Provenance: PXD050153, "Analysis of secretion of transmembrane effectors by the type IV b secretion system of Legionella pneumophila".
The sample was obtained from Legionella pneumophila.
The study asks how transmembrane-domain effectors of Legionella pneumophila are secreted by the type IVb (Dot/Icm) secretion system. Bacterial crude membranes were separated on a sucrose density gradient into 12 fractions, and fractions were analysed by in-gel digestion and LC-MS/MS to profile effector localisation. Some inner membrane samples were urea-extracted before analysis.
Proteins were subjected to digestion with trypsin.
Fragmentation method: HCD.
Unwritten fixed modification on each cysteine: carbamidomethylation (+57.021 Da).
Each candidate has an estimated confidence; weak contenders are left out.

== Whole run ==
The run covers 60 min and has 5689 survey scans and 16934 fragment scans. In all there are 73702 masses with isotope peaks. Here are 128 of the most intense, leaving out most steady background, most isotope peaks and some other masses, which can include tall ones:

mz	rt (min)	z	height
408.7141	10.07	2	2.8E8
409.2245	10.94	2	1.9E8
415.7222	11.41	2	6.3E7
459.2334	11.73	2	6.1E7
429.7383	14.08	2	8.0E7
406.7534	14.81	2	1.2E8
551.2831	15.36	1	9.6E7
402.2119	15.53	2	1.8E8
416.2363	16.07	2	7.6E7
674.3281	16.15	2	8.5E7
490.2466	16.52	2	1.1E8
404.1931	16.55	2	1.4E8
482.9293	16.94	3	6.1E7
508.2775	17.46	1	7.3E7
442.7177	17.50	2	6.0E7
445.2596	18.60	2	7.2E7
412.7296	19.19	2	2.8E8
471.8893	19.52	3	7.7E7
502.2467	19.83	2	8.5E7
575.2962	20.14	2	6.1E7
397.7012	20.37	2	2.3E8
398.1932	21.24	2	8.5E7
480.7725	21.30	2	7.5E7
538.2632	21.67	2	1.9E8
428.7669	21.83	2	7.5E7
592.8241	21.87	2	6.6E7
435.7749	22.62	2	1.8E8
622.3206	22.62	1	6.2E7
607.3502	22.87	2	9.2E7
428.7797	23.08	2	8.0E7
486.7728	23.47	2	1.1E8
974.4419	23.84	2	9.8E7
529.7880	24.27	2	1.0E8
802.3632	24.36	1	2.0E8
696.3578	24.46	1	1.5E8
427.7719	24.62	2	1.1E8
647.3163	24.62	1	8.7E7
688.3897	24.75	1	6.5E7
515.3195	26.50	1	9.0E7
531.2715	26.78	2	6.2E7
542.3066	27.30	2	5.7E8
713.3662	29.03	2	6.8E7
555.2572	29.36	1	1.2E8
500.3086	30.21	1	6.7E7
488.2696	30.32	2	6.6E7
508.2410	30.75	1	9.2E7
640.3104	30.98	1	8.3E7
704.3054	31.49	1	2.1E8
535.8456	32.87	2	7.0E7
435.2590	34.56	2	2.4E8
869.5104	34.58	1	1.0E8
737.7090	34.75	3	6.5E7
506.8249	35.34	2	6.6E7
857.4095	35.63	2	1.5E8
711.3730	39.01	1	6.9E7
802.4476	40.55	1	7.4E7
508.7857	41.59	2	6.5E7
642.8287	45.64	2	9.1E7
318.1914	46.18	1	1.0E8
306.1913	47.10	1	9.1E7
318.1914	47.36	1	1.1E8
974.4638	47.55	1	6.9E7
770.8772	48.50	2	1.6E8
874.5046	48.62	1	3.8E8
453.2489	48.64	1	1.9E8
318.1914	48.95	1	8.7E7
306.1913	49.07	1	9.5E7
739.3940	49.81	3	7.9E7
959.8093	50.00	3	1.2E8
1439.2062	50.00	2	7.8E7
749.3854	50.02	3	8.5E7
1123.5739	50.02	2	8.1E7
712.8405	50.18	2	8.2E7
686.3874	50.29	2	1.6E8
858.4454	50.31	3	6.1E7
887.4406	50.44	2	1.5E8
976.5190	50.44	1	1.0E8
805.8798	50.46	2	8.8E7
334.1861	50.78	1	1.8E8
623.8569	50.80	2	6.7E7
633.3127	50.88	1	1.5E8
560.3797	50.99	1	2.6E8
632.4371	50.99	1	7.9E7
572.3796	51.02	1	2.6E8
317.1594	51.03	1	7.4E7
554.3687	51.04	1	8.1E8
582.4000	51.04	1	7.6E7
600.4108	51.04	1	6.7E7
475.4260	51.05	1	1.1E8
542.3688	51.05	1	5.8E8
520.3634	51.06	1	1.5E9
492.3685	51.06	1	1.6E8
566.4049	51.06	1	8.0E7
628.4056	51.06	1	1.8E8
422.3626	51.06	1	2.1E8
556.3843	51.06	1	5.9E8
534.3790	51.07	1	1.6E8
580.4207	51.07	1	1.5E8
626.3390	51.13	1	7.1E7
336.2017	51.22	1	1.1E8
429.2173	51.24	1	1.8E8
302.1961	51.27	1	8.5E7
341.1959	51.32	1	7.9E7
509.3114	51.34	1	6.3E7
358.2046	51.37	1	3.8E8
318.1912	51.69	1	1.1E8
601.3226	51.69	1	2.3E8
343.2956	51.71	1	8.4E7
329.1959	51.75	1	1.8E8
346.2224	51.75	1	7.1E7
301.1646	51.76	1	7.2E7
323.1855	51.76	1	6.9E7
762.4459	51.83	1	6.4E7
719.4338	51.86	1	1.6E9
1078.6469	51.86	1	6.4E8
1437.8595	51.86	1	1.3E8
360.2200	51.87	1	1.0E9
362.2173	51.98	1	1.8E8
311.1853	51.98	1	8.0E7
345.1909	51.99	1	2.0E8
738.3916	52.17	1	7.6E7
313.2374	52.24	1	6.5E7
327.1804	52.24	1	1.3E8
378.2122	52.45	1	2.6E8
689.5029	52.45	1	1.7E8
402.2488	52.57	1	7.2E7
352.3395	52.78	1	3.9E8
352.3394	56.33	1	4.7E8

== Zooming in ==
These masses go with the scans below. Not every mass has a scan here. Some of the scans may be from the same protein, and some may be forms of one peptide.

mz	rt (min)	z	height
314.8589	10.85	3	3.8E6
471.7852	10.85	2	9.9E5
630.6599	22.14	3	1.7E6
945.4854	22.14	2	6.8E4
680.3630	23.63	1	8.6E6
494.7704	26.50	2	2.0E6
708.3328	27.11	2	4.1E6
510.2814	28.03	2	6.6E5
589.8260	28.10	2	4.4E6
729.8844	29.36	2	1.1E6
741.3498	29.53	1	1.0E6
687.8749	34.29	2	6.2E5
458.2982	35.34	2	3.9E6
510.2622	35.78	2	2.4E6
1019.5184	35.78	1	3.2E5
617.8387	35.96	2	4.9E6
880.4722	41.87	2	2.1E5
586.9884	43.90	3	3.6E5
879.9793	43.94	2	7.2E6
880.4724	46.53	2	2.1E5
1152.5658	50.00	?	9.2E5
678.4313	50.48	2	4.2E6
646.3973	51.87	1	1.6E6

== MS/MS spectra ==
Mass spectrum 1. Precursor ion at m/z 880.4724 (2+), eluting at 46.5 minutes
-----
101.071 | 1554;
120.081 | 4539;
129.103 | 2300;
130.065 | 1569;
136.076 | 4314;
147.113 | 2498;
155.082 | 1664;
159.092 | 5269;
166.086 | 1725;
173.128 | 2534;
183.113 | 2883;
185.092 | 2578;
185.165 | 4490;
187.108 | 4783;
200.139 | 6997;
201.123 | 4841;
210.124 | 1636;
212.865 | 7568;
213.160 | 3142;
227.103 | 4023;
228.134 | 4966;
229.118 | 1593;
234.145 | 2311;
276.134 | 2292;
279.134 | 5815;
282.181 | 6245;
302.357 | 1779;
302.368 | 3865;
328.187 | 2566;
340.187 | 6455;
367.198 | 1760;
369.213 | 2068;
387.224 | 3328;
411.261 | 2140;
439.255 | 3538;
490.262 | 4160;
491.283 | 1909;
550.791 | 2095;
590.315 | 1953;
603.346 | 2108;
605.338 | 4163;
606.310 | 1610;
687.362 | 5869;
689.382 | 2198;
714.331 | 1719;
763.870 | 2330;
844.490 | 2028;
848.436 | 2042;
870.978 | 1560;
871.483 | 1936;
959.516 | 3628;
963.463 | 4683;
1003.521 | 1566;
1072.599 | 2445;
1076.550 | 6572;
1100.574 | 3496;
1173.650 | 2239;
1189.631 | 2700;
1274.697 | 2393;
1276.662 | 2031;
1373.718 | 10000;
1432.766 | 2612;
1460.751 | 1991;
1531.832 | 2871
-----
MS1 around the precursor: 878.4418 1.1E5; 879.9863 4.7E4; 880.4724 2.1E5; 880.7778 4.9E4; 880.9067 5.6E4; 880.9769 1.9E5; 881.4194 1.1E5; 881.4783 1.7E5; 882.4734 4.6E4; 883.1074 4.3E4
Putative IDs:
1) VSLSPSIIDELN[Deamidated]SGISK 99%
Protein: AsmA domain-containing protein (lpg0900, Q5ZX33)
Assigned peaks:
129.103,y1-H2O
147.113,y1
187.108,b2
234.145,y2
282.181,b3-H2O
369.213,b4-H2O
387.224,b4
411.261,internal PSII
491.283,y5
606.310,y6
687.362,y13++
848.436,y8
963.463,y9
1076.550,y10
1189.631,y11
1276.662,y12
1373.718,y13
1460.751,y14

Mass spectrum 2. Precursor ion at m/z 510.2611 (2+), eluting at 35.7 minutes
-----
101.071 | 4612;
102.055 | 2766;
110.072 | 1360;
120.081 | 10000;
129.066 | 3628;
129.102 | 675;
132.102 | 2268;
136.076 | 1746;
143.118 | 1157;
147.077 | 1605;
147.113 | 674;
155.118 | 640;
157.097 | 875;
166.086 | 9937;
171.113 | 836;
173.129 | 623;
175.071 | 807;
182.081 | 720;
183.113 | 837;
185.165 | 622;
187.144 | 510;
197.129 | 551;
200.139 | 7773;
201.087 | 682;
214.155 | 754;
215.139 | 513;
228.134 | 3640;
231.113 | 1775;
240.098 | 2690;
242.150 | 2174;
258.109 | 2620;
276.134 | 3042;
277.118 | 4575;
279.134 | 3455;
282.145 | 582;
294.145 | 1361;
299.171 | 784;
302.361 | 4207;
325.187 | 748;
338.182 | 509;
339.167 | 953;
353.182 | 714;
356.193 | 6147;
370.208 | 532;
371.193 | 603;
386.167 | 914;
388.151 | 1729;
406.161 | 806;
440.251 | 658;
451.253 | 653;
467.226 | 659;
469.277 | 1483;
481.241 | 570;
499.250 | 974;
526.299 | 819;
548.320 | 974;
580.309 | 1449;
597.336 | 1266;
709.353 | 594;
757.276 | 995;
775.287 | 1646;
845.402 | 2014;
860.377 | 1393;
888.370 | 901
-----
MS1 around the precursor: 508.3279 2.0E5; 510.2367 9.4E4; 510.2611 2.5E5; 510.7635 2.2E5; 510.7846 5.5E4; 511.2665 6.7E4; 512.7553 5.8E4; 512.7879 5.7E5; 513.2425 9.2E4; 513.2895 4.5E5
Putative IDs:
1) NIQIGAEQF 99%
Protein: AsmA domain-containing protein (lpg0900, Q5ZX33)
Assigned peaks:
101.071,Imm-Q
102.055,Imm-E
120.081,Imm-F
129.066,internal GA
143.118,internal IG-CO
166.086,y1
171.113,internal IG
200.139,a2
201.087,internal AE
214.155,internal IQ-CO
228.134,b2
240.098,internal EQ-H2O
242.150,internal IQ
258.109,internal EQ
276.134,y2-H2O
277.118,y2-NH3
294.145,y2
299.171,internal QIG
338.182,b3-H2O
339.167,b3-NH3
356.193,b3
370.208,internal QIGA
371.193,internal IGAE
386.167,internal GAEQ
406.161,y3-NH3
469.277,b4
526.299,b5
580.309,b6-NH3
597.336,b6
709.353,b7-NH3

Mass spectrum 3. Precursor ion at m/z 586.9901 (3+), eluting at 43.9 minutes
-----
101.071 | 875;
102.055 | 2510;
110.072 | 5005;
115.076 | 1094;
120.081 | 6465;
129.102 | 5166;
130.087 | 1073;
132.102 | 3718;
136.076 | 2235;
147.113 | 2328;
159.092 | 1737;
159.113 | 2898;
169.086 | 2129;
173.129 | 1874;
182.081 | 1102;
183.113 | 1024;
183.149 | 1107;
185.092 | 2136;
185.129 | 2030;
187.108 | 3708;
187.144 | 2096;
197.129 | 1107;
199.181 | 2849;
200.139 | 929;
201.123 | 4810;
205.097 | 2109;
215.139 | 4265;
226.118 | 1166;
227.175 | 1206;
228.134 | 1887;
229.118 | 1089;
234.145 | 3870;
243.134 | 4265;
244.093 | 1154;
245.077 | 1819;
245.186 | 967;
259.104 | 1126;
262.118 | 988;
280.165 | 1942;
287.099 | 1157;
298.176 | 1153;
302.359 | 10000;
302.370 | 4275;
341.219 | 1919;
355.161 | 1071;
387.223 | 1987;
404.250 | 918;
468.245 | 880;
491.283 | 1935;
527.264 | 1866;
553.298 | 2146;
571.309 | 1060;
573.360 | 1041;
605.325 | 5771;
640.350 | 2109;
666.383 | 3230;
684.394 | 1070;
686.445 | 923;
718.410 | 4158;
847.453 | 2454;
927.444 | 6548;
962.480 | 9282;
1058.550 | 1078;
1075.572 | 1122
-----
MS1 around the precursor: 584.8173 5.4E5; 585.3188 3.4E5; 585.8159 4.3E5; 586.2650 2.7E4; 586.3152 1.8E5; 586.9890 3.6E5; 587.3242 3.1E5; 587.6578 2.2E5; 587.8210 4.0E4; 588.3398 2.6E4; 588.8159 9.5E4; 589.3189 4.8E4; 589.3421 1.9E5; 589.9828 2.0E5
Relative to scan 1, this peptide measures about 0.98 Da lighter. The peaks in common include that scan's b2, b4, y1, y2 and y5. Moved by the same mass: scan 1's y6 to 605.325, y8 to 847.453, y9 to 962.480, y10 to 1075.572.
Putative IDs:
1) VSLSPSIIDELNSGISK 99%
Protein: AsmA domain-containing protein (lpg0900, Q5ZX33)
Assigned peaks:
102.055,Imm-E
129.102,y1-H2O
130.087,y1-NH3
147.113,y1
159.113,a2
187.108,b2
234.145,y2
259.104,internal NSG
280.165,internal LSP-H2O
298.176,internal LSP
387.223,b4
404.250,y4
491.283,y5
553.298,b6-H2O
571.309,b6
605.325,y6
666.383,b7-H2O
684.394,b7
718.410,y7
847.453,y8
962.480,y9
1075.572,y10

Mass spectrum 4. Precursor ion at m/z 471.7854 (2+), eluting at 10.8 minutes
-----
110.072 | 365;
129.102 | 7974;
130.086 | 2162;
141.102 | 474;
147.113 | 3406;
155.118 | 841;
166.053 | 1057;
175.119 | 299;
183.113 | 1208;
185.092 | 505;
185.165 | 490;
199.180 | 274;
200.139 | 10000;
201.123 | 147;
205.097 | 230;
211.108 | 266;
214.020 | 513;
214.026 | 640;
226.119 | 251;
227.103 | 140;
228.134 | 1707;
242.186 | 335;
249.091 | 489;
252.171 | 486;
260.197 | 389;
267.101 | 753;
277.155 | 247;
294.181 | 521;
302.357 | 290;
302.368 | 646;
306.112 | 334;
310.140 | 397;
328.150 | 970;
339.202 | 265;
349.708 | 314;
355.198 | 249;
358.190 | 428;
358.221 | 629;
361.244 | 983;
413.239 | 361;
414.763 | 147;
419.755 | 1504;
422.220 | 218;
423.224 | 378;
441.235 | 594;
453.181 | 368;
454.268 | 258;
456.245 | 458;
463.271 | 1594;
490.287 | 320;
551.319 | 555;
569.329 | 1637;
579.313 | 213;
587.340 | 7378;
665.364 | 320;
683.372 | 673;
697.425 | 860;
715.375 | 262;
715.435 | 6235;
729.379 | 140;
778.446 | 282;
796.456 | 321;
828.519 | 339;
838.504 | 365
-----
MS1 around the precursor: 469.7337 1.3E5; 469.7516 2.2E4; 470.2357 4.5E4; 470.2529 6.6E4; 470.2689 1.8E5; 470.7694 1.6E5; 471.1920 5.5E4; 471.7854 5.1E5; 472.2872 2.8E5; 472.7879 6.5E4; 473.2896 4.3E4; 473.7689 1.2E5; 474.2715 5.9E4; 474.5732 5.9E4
Putative IDs:
1) NIKPETIK 99%
Protein: AsmA domain-containing protein (lpg0900, Q5ZX33)
Assigned peaks:
129.102,y1-H2O
130.086,y1-NH3
147.113,y1
200.139,a2
211.108,b2-NH3
227.103,internal PE
228.134,b2
242.186,y2-H2O
260.197,y2
310.140,internal PET-H2O
328.150,internal PET
339.202,b3-NH3
349.708,y6-NH3++
355.198,internal KPE
358.221,y6++
361.244,y3
414.763,y7++
441.235,internal PETI
456.245,internal KPET
463.271,precursor-NH3++
490.287,y4
569.329,y5-H2O
587.340,y5
665.364,b6-H2O
683.372,b6
697.425,y6-H2O
715.435,y6
778.446,b7-H2O
796.456,b7
828.519,y7

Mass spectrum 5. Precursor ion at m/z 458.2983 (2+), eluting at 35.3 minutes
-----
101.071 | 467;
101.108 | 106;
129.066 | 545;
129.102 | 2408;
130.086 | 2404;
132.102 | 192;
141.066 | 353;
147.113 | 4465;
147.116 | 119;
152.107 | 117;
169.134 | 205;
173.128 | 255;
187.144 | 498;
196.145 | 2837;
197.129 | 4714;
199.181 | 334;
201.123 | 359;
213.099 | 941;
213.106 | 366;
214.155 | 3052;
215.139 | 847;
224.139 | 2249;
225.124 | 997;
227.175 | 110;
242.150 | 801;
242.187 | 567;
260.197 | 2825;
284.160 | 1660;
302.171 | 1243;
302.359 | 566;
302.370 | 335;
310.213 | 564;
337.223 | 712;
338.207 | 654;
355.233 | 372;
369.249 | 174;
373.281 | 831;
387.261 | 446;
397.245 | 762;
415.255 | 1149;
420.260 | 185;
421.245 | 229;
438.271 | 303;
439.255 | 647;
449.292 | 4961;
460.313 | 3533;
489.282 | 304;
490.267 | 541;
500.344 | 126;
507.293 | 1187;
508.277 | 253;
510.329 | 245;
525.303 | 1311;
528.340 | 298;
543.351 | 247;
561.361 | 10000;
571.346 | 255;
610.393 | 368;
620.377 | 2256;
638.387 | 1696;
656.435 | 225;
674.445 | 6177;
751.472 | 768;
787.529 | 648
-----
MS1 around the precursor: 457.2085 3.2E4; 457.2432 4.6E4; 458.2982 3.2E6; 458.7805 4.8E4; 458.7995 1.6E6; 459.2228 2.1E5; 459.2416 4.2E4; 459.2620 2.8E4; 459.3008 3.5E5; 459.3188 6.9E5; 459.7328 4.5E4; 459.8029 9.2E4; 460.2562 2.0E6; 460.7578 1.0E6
Putative IDs:
1) QLITSLLK 99%
Protein: AsmA domain-containing protein (lpg0900, Q5ZX33)
Assigned peaks:
101.071,a1
101.108,Imm-K
129.102,y1-H2O
130.086,y1-NH3
147.113,y1
173.128,internal SL-CO
187.144,internal IT-CO
197.129,internal IT-H2O
199.181,internal LI-CO
201.123,internal SL
214.155,a2
215.139,internal IT
224.139,b2-H2O
225.124,b2-NH3
227.175,internal LI
242.150,b2
242.187,y2-H2O
260.197,y2
284.160,internal ITS-H2O
302.171,internal ITS
337.223,b3-H2O
338.207,b3-NH3
355.233,b3
373.281,y3
415.255,internal LITS
438.271,b4-H2O
439.255,b4-NH3
449.292,precursor-H2O++
460.313,y4
525.303,b5-H2O
543.351,y5-H2O
561.361,y5
638.387,b6-H2O
656.435,y6-H2O
674.445,y6
751.472,b7-H2O
787.529,y7

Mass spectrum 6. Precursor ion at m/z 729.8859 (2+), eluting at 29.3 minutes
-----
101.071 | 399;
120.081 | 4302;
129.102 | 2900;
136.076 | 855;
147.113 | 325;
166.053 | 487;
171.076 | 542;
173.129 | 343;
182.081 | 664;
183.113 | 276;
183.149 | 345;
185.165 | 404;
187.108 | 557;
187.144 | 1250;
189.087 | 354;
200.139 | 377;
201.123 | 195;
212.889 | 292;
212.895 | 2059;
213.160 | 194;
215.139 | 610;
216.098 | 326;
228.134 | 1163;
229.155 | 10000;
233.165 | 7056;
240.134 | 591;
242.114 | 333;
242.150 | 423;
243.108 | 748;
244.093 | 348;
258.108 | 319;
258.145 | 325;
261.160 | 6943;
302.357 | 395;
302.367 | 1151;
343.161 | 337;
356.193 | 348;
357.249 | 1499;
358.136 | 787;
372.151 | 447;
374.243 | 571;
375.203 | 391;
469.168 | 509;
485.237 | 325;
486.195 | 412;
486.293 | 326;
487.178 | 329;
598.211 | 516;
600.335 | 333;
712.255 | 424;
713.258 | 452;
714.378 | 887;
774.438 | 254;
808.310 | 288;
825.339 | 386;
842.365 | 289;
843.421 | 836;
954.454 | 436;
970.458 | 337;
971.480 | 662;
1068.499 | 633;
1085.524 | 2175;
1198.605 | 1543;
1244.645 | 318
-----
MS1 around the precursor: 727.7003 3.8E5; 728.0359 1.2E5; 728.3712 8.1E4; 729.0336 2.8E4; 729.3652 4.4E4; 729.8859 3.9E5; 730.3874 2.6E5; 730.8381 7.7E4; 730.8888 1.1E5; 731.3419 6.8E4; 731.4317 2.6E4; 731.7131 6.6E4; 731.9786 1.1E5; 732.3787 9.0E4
Putative IDs:
1) LFINQENNEKPL 99%
Protein: AsmA domain-containing protein (lpg0900, Q5ZX33)
Assigned peaks:
101.071,Imm-Q
120.081,Imm-F
200.139,internal IN-CO
216.098,internal EN-CO
228.134,internal IN
229.155,y2
233.165,a2
240.134,internal EK-H2O
243.108,internal NQ
244.093,internal EN
258.108,internal QE
258.145,internal EK
261.160,b2
356.193,internal INQ
357.249,y3
358.136,internal ENN
372.151,internal NQE
374.243,b3
375.203,internal FIN
485.237,internal INQE
486.195,internal NQEN
486.293,y4
487.178,internal ENNE
600.335,y5
714.378,y6
843.421,y7
954.454,y8-NH3
971.480,y8
1068.499,y9-NH3
1085.524,y9
1198.605,y10

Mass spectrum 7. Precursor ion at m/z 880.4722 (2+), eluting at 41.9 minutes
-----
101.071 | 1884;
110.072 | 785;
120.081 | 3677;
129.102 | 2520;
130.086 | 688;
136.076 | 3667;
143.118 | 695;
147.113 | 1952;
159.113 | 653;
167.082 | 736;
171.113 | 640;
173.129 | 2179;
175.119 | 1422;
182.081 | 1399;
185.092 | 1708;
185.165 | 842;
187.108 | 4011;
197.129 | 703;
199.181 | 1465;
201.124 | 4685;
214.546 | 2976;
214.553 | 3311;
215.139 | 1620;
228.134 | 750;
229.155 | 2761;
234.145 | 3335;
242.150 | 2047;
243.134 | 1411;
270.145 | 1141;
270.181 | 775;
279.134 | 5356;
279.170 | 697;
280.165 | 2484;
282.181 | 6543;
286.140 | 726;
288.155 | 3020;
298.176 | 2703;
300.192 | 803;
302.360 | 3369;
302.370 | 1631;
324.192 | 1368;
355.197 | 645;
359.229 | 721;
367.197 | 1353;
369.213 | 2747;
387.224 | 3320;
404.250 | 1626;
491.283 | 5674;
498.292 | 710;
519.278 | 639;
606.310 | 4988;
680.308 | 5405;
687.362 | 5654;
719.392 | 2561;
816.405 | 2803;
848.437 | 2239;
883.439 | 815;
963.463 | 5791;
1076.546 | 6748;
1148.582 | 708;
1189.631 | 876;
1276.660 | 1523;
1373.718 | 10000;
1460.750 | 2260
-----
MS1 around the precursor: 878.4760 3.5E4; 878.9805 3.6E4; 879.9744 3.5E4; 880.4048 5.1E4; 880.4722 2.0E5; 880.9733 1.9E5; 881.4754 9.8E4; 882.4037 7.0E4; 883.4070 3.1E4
Same precursor as scan 1, but 5 min earlier. Recurring here: that scan's y8, y9, y10, y11, y12, y13, y13++ and y14.
Putative IDs:
1) VSLSPSIIDELN[Deamidated]SGISK 99%
Protein: AsmA domain-containing protein (lpg0900, Q5ZX33)
Assigned peaks:
129.102,y1-H2O
130.086,y1-NH3
143.118,internal GI-CO
147.113,y1
159.113,a2
167.082,internal SP-H2O
171.113,internal GI
173.129,internal SL-CO
185.092,internal SP
187.108,b2
201.124,internal SL
215.139,internal EL-CO
234.145,y2
243.134,internal EL
270.145,internal SLS-H2O
280.165,internal LSP-H2O
282.181,b3-H2O
288.155,internal SLS
298.176,internal LSP
300.192,b3
359.229,a4
369.213,b4-H2O
387.224,b4
404.250,y4
491.283,y5
606.310,y6
687.362,y13++
719.392,y7
848.437,y8
963.463,y9
1076.546,y10
1189.631,y11
1276.660,y12
1373.718,y13
1460.750,y14

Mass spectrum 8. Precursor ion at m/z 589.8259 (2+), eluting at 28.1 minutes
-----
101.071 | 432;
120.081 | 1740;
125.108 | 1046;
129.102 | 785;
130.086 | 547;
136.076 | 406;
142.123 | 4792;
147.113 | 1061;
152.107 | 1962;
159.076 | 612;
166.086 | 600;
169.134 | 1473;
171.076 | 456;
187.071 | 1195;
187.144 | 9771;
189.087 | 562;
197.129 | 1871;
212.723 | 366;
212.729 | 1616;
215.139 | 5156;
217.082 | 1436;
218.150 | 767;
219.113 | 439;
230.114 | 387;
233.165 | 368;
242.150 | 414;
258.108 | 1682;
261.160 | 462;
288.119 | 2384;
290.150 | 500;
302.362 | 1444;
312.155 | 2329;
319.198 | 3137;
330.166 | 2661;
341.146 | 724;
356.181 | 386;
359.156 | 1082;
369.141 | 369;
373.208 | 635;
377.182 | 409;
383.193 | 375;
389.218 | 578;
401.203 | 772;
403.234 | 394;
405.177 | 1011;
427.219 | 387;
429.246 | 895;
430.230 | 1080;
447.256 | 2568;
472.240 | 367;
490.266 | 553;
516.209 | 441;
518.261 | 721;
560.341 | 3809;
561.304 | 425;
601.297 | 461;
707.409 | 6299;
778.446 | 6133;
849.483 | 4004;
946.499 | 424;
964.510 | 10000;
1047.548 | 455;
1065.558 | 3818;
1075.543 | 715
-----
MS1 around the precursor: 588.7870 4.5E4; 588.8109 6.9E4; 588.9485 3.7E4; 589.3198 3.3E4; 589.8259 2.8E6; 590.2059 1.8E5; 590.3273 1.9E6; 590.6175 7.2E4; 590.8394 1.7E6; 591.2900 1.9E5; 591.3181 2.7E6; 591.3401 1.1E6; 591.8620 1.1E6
Putative IDs:
1) LTDAAFLQTAK 99%
Protein: AsmA domain-containing protein (lpg0900, Q5ZX33)
Assigned peaks:
101.071,Imm-Q
120.081,Imm-F
129.102,y1-H2O
130.086,y1-NH3
147.113,y1
159.076,internal DA-CO
187.071,internal DA
187.144,a2
189.087,internal TD-CO
197.129,b2-H2O
215.139,b2
217.082,internal TD
218.150,y2
219.113,internal AF
230.114,internal QT
233.165,internal FL-CO
242.150,internal LQ
258.108,internal DAA
261.160,internal FL
288.119,internal TDA
290.150,internal AAF
312.155,b3-H2O
319.198,y3
330.166,b3
359.156,internal TDAA
373.208,a4
383.193,b4-H2O
389.218,internal FLQ
401.203,b4
403.234,internal AAFL
405.177,internal DAAF
429.246,y4-H2O
430.230,y4-NH3
447.256,y4
472.240,b5
490.266,internal FLQT
560.341,y5
601.297,b6-H2O
707.409,y6
778.446,y7
849.483,y8
946.499,y9-H2O
964.510,y9
1047.548,y10-H2O
1065.558,y10

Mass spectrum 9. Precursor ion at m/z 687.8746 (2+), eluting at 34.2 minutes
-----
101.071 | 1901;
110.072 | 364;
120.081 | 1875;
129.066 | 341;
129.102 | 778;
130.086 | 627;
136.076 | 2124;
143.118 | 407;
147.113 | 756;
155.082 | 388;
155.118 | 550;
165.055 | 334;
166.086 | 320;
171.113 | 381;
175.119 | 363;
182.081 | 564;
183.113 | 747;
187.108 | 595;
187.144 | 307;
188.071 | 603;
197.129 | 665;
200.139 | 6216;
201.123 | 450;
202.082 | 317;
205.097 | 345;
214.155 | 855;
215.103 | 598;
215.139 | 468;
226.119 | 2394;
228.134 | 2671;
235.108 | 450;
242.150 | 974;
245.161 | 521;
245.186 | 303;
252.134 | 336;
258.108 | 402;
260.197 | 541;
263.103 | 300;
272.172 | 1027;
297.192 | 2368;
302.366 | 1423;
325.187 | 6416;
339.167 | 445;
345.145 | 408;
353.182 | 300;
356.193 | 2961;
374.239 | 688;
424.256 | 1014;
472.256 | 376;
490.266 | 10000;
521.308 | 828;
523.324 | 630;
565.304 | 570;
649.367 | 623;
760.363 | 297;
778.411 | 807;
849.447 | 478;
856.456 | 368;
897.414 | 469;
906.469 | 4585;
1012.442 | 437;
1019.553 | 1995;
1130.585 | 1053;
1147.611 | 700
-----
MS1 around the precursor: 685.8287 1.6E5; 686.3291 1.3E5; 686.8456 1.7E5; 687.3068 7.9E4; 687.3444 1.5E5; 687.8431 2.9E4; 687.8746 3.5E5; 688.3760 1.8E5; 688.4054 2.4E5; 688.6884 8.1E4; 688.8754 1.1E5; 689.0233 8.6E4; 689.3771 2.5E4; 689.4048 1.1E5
Compared with scan 2, this peptide measures about 355.23 Da heavier. Shared peaks include that scan's b2 and b3. Shifted by that mass: that scan's y1 to 521.308 (y4 here), y2 to 649.367 (y5 here).
Putative IDs:
1) NIQIGAEQFNLK 99%
Protein: AsmA domain-containing protein (lpg0900, Q5ZX33)
Assigned peaks:
101.071,Imm-Q
120.081,Imm-F
129.102,y1-H2O
130.086,y1-NH3
147.113,y1
200.139,a2
228.134,b2
242.150,internal IGA
258.108,internal GAE
260.197,y2
339.167,b3-NH3
356.193,b3
374.239,y3
521.308,y4
565.304,y10-H2O++
649.367,y5
778.411,y6
849.447,y7
906.469,y8
1019.553,y9
1130.585,y10-NH3
1147.611,y10

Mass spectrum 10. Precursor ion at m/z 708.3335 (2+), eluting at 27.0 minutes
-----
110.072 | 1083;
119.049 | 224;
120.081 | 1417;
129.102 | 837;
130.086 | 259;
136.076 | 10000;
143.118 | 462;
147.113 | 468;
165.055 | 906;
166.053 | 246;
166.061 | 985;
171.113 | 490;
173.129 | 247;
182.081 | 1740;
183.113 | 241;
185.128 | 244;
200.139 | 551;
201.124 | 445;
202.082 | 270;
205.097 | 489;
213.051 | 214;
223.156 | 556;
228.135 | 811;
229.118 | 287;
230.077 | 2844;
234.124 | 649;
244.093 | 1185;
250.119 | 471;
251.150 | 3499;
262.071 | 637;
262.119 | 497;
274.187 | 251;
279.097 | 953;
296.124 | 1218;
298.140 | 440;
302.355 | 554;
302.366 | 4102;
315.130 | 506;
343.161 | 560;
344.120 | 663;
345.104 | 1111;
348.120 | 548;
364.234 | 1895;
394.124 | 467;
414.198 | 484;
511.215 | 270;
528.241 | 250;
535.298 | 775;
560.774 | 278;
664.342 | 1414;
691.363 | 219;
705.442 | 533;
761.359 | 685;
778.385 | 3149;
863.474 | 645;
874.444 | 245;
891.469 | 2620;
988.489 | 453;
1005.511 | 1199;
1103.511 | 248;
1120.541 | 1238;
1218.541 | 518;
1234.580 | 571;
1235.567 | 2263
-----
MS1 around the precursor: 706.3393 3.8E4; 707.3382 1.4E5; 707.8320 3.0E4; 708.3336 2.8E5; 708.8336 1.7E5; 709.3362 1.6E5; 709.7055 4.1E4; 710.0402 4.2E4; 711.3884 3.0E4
Putative IDs:
1) IHIGNENLNDNY 99%
Protein: AsmA domain-containing protein (lpg0900, Q5ZX33)
Assigned peaks:
110.072,Imm-H
136.076,Imm-Y
143.118,internal IG-CO
171.113,internal IG
182.081,y1
200.139,internal NL-CO
202.082,internal ND-CO
223.156,a2
228.135,internal NL
230.077,internal ND
244.093,internal NE
251.150,b2
279.097,y2-NH3
296.124,y2
343.161,internal LND
344.120,internal NDN
364.234,b3
394.124,y3-NH3
414.198,internal IGNE
535.298,b5
560.774,b10++
664.342,b6
761.359,b7-NH3
778.385,b7
863.474,a8
874.444,b8-NH3
891.469,b8
988.489,b9-NH3
1005.511,b9
1103.511,b10-NH3
1120.541,b10
1234.580,b11

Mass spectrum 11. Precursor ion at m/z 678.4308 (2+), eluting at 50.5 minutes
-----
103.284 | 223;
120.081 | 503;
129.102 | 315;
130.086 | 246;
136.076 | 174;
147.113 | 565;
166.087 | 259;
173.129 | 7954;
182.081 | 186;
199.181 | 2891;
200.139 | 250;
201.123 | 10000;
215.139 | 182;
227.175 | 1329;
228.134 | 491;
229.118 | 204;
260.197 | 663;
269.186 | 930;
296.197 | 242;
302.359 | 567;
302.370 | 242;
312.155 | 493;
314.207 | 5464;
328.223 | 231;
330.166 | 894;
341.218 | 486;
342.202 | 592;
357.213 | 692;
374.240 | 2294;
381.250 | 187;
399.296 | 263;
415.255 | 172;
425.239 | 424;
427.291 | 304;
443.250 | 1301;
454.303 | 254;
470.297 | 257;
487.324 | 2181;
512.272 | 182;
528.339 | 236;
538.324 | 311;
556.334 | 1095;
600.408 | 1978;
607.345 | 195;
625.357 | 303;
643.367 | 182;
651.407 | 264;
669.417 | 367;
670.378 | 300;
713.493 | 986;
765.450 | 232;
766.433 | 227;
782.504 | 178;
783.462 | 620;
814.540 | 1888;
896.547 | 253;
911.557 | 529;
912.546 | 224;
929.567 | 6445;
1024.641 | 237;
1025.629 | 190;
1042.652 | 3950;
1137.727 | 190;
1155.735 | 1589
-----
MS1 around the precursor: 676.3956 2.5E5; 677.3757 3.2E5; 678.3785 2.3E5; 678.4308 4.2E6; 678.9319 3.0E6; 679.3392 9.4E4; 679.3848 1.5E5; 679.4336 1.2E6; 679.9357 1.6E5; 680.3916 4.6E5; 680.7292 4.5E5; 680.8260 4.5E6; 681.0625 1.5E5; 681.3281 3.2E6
Putative IDs:
1) SLLIDTLLLNLK 99%
Protein: AsmA domain-containing protein (lpg0900, Q5ZX33)
Assigned peaks:
129.102,y1-H2O
130.086,y1-NH3
147.113,y1
173.129,a2
199.181,internal LL-CO
200.139,internal LN-CO
201.123,b2
215.139,internal TL
227.175,internal LL
228.134,internal LN
229.118,internal ID
260.197,y2
296.197,b3-H2O
312.155,internal IDT-H2O
314.207,b3
328.223,internal TLL
330.166,internal IDT
341.218,internal LLN
342.202,internal LID
357.213,y3-NH3
374.240,y3
399.296,a4
427.291,b4
443.250,internal LIDT
454.303,internal LLLN
470.297,y4-NH3
487.324,y4
600.408,y5
625.357,b6-H2O
643.367,b6
713.493,y6
814.540,y7
911.557,y8-H2O
912.546,y8-NH3
929.567,y8
1024.641,y9-H2O
1025.629,y9-NH3
1042.652,y9
1137.727,y10-H2O
1155.735,y10

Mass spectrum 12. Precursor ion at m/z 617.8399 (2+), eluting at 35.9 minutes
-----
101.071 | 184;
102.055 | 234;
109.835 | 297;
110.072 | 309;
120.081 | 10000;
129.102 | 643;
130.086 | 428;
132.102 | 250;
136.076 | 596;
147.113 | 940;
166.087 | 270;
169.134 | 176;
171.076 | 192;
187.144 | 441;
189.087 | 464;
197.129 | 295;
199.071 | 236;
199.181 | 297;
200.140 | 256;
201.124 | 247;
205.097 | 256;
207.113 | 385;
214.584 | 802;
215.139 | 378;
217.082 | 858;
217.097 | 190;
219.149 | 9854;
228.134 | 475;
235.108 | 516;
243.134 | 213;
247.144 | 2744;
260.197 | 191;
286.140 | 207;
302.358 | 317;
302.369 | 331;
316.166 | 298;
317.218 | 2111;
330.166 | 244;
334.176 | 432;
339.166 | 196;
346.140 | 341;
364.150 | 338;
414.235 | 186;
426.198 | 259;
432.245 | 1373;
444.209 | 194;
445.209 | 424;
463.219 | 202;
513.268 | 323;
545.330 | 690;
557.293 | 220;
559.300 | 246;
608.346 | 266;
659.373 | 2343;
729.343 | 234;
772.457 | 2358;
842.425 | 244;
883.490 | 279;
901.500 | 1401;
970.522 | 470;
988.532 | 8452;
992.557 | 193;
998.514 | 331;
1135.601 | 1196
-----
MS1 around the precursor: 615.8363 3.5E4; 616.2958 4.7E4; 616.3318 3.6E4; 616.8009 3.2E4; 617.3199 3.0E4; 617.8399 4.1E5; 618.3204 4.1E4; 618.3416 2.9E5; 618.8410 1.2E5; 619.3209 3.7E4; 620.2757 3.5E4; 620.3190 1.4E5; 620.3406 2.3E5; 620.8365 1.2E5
Putative IDs:
1) VFSEINIDGLK 99%
Protein: AsmA domain-containing protein (lpg0900, Q5ZX33)
Assigned peaks:
102.055,Imm-E
120.081,Imm-F
129.102,y1-H2O
130.086,y1-NH3
147.113,y1
189.087,internal SE-CO
199.071,internal SE-H2O
200.140,internal IN-CO
207.113,internal FS-CO
215.139,internal EI-CO
217.082,internal SE
217.097,internal FS-H2O
219.149,a2
228.134,internal IN
235.108,internal FS
243.134,internal EI
247.144,b2
260.197,y2
286.140,internal IDG
316.166,b3-H2O
317.218,y3
330.166,internal SEI
334.176,b3
346.140,internal FSE-H2O
364.150,internal FSE
414.235,y4-H2O
432.245,y4
444.209,internal SEIN
445.209,b4-H2O
463.219,b4
545.330,y5
559.300,y10-H2O++
659.373,y6
772.457,y7
883.490,y8-H2O
901.500,y8
970.522,y9-H2O
988.532,y9
1135.601,y10

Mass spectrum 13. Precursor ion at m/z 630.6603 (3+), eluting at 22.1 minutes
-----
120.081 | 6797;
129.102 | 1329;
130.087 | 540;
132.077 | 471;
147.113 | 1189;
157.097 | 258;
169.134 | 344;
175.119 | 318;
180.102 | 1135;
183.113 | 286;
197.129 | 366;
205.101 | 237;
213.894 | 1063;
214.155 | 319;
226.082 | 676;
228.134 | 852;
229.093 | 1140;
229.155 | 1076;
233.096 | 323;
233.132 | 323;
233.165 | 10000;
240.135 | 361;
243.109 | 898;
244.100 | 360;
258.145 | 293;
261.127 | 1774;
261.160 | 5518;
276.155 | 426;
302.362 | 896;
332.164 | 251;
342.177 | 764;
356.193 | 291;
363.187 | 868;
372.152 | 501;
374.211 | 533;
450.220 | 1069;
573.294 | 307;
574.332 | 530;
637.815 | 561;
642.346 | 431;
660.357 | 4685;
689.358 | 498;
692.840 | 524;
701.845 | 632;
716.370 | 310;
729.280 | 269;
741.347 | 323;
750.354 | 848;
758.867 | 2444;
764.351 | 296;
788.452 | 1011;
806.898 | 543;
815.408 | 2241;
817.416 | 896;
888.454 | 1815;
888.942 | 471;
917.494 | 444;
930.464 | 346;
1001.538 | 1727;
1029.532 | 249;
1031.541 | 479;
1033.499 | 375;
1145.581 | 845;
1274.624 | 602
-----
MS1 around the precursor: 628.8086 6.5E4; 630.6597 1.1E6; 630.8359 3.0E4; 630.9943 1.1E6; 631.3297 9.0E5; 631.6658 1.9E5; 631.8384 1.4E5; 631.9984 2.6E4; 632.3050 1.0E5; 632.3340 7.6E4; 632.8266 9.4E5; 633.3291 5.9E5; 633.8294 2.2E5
Relative to scan 6, this peptide measures about 431.20 Da heavier. Recurring here: that scan's b2. Moved by the same mass: that scan's y2 to 660.357 (y6 here), y3 to 788.452 (y7 here), y4 to 917.494 (y8 here), y5 to 1031.541 (y9 here), y6 to 1145.581 (y10 here).
Putative IDs:
1) LFINQENNEKPLSSEK 99%
Protein: AsmA domain-containing protein (lpg0900, Q5ZX33)
Assigned peaks:
120.081,Imm-F
129.102,y1-H2O
130.087,y1-NH3
147.113,y1
228.134,internal IN
229.093,internal NN
233.165,a2
243.109,internal NQ
258.145,y2-H2O
261.160,b2
276.155,y2
356.193,internal INQ
363.187,y3
372.152,internal NQE
450.220,y4
573.294,y10++
637.815,y11++
642.346,y6-H2O
660.357,y6
692.840,y12-H2O++
701.845,y12++
750.354,y13-NH3++
758.867,y13++
788.452,y7
806.898,y14-NH3++
815.408,y14++
888.942,y15++
917.494,y8
1031.541,y9
1145.581,y10
1274.624,y11

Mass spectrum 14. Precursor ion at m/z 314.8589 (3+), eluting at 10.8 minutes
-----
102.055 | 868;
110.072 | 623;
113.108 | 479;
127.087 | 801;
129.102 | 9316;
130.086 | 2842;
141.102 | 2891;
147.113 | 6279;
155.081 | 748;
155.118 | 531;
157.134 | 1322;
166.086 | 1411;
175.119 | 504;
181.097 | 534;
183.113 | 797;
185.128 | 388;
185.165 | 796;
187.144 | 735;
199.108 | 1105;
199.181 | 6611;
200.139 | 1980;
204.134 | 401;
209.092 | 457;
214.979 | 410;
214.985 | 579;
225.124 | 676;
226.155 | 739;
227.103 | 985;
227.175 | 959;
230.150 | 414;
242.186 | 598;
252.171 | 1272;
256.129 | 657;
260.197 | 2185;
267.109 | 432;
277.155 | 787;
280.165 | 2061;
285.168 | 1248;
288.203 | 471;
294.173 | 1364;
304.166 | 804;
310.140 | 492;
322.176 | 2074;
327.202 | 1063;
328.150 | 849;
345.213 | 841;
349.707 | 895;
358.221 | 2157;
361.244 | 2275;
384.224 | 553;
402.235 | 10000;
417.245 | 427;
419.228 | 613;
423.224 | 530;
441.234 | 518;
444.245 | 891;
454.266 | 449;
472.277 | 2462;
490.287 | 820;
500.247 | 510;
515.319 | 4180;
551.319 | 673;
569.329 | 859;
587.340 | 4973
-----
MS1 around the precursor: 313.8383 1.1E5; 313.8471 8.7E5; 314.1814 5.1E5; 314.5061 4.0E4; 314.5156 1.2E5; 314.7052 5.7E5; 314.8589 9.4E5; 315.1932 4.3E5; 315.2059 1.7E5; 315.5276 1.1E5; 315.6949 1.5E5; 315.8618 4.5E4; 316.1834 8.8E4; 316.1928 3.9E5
The same neutral mass as scan 4, in a different charge state and at about the same time. Recurring here: that scan's y1, y2, y3, y4, y5 and y6++.
Putative IDs:
1) NIKPETIK 99%
Protein: AsmA domain-containing protein (lpg0900, Q5ZX33)
Assigned peaks:
102.055,Imm-E
129.102,y1-H2O
130.086,y1-NH3
147.113,y1
200.139,a2
242.186,y2-H2O
260.197,y2
285.168,y5-H2O++
294.173,y5++
310.140,internal PET-H2O
328.150,internal PET
349.707,y6-NH3++
358.221,y6++
361.244,y3
441.234,internal PETI
472.277,y4-H2O
490.287,y4
569.329,y5-H2O
587.340,y5

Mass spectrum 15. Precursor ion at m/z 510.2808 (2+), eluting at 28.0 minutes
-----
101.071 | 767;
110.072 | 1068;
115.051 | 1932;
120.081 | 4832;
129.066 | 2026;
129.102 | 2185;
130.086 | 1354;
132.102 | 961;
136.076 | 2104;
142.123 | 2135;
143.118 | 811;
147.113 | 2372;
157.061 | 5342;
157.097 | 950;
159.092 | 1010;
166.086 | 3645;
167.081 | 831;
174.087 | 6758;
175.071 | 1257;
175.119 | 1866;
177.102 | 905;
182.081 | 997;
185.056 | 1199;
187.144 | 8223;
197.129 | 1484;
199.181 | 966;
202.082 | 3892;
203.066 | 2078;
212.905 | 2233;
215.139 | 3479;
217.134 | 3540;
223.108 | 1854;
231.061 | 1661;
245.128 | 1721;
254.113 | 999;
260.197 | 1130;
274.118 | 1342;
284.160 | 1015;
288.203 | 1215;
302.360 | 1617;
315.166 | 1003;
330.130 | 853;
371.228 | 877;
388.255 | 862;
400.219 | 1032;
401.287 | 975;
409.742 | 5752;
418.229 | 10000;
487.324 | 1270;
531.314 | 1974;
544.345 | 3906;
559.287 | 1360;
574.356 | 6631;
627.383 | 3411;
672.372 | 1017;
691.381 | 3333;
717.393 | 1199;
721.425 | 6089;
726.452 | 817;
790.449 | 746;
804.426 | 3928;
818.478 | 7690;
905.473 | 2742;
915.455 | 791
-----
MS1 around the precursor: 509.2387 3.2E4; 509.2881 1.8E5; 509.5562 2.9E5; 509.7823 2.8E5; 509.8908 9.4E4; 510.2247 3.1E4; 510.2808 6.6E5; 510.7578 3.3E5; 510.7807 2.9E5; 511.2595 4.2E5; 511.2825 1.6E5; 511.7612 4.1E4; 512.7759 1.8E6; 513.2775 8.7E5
Putative IDs:
1) NSPFSVQIK 99%
Protein: AsmA domain-containing protein (lpg0900, Q5ZX33)
Assigned peaks:
101.071,Imm-Q
120.081,Imm-F
129.102,y1-H2O
130.086,y1-NH3
147.113,y1
174.087,a2
185.056,b2-NH3
202.082,b2
260.197,y2
315.166,internal SVQ
371.228,y3-NH3
388.255,y3
409.742,y7++
487.324,y4
559.287,internal PFSVQ
574.356,y5
672.372,internal PFSVQI
721.425,y6
818.478,y7

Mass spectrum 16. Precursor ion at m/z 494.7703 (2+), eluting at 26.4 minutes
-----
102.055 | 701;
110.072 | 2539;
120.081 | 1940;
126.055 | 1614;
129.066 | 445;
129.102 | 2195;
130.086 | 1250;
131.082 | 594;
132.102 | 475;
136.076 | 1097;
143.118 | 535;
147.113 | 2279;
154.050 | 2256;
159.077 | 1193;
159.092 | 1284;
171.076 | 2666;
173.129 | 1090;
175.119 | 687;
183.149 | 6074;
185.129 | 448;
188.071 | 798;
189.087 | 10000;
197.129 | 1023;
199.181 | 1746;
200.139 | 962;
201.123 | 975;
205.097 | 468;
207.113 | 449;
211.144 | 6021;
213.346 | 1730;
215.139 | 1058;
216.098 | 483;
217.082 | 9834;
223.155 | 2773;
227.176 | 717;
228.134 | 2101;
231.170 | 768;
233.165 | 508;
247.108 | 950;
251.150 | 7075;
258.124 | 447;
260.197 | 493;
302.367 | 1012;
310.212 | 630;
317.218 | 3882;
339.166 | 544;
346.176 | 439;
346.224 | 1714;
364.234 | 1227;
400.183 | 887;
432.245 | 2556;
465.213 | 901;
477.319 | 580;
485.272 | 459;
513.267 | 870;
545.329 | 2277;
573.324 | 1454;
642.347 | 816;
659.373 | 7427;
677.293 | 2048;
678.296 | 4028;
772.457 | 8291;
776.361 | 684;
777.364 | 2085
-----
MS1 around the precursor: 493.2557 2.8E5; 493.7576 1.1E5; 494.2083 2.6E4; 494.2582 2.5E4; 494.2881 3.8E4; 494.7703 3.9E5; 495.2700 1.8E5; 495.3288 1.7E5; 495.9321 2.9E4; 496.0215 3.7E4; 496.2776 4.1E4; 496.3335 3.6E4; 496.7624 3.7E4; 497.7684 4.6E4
Compared with scan 12, this peptide measures about 246.14 Da lighter. Recurring here: that scan's y1, y2, y3, y4, y5, y6 and y7. Shifted by that mass: that scan's b4 to 217.082 (b2 here).
Putative IDs:
1) SEINIDGLK 99%
Protein: AsmA domain-containing protein (lpg0900, Q5ZX33)
Assigned peaks:
102.055,Imm-E
129.102,y1-H2O
130.086,y1-NH3
147.113,y1
189.087,a2
217.082,b2
260.197,y2
317.218,y3
400.183,internal NIDG
432.245,y4
545.329,y5
642.347,y6-NH3
659.373,y6
772.457,y7

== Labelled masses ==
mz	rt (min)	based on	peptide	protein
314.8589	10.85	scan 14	NIKPETIK	AsmA domain-containing protein (Q5ZX33)
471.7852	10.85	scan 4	NIKPETIK	AsmA domain-containing protein (Q5ZX33)
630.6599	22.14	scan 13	LFINQENNEKPLSSEK	AsmA domain-containing protein (Q5ZX33)
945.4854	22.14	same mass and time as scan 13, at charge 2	LFINQENNEKPLSSEK	AsmA domain-containing protein (Q5ZX33)
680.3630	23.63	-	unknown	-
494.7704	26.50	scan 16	SEINIDGLK	AsmA domain-containing protein (Q5ZX33)
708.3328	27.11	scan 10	IHIGNENLNDNY	AsmA domain-containing protein (Q5ZX33)
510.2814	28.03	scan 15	NSPFSVQIK	AsmA domain-containing protein (Q5ZX33)
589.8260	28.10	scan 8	LTDAAFLQTAK	AsmA domain-containing protein (Q5ZX33)
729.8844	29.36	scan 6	LFINQENNEKPL	AsmA domain-containing protein (Q5ZX33)
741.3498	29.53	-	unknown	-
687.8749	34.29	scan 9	NIQIGAEQFNLK	AsmA domain-containing protein (Q5ZX33)
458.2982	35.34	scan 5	QLITSLLK	AsmA domain-containing protein (Q5ZX33)
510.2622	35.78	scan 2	NIQIGAEQF	AsmA domain-containing protein (Q5ZX33)
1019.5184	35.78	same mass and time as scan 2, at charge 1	NIQIGAEQF	AsmA domain-containing protein (Q5ZX33)
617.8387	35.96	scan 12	VFSEINIDGLK	AsmA domain-containing protein (Q5ZX33)
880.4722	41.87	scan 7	VSLSPSIIDELN[Deamidated]SGISK	AsmA domain-containing protein (Q5ZX33)
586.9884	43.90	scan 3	VSLSPSIIDELNSGISK	AsmA domain-containing protein (Q5ZX33)
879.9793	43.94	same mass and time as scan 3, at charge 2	VSLSPSIIDELNSGISK	AsmA domain-containing protein (Q5ZX33)
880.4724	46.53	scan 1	VSLSPSIIDELN[Deamidated]SGISK	AsmA domain-containing protein (Q5ZX33)
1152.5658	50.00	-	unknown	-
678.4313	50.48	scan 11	SLLIDTLLLNLK	AsmA domain-containing protein (Q5ZX33)
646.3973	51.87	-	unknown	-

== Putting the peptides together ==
- Scans 1, 2, 3, 4, 5, 6, 7, 8, 9, 10, 11, 12, 13, 14, 15 and 16: 13 peptides of AsmA domain-containing protein (lpg0900, Q5ZX33). These scans cover residues 37-44, 80-103, 113-139, 179-199, 202-212, 221-237 and 310-317 of its 522 residues.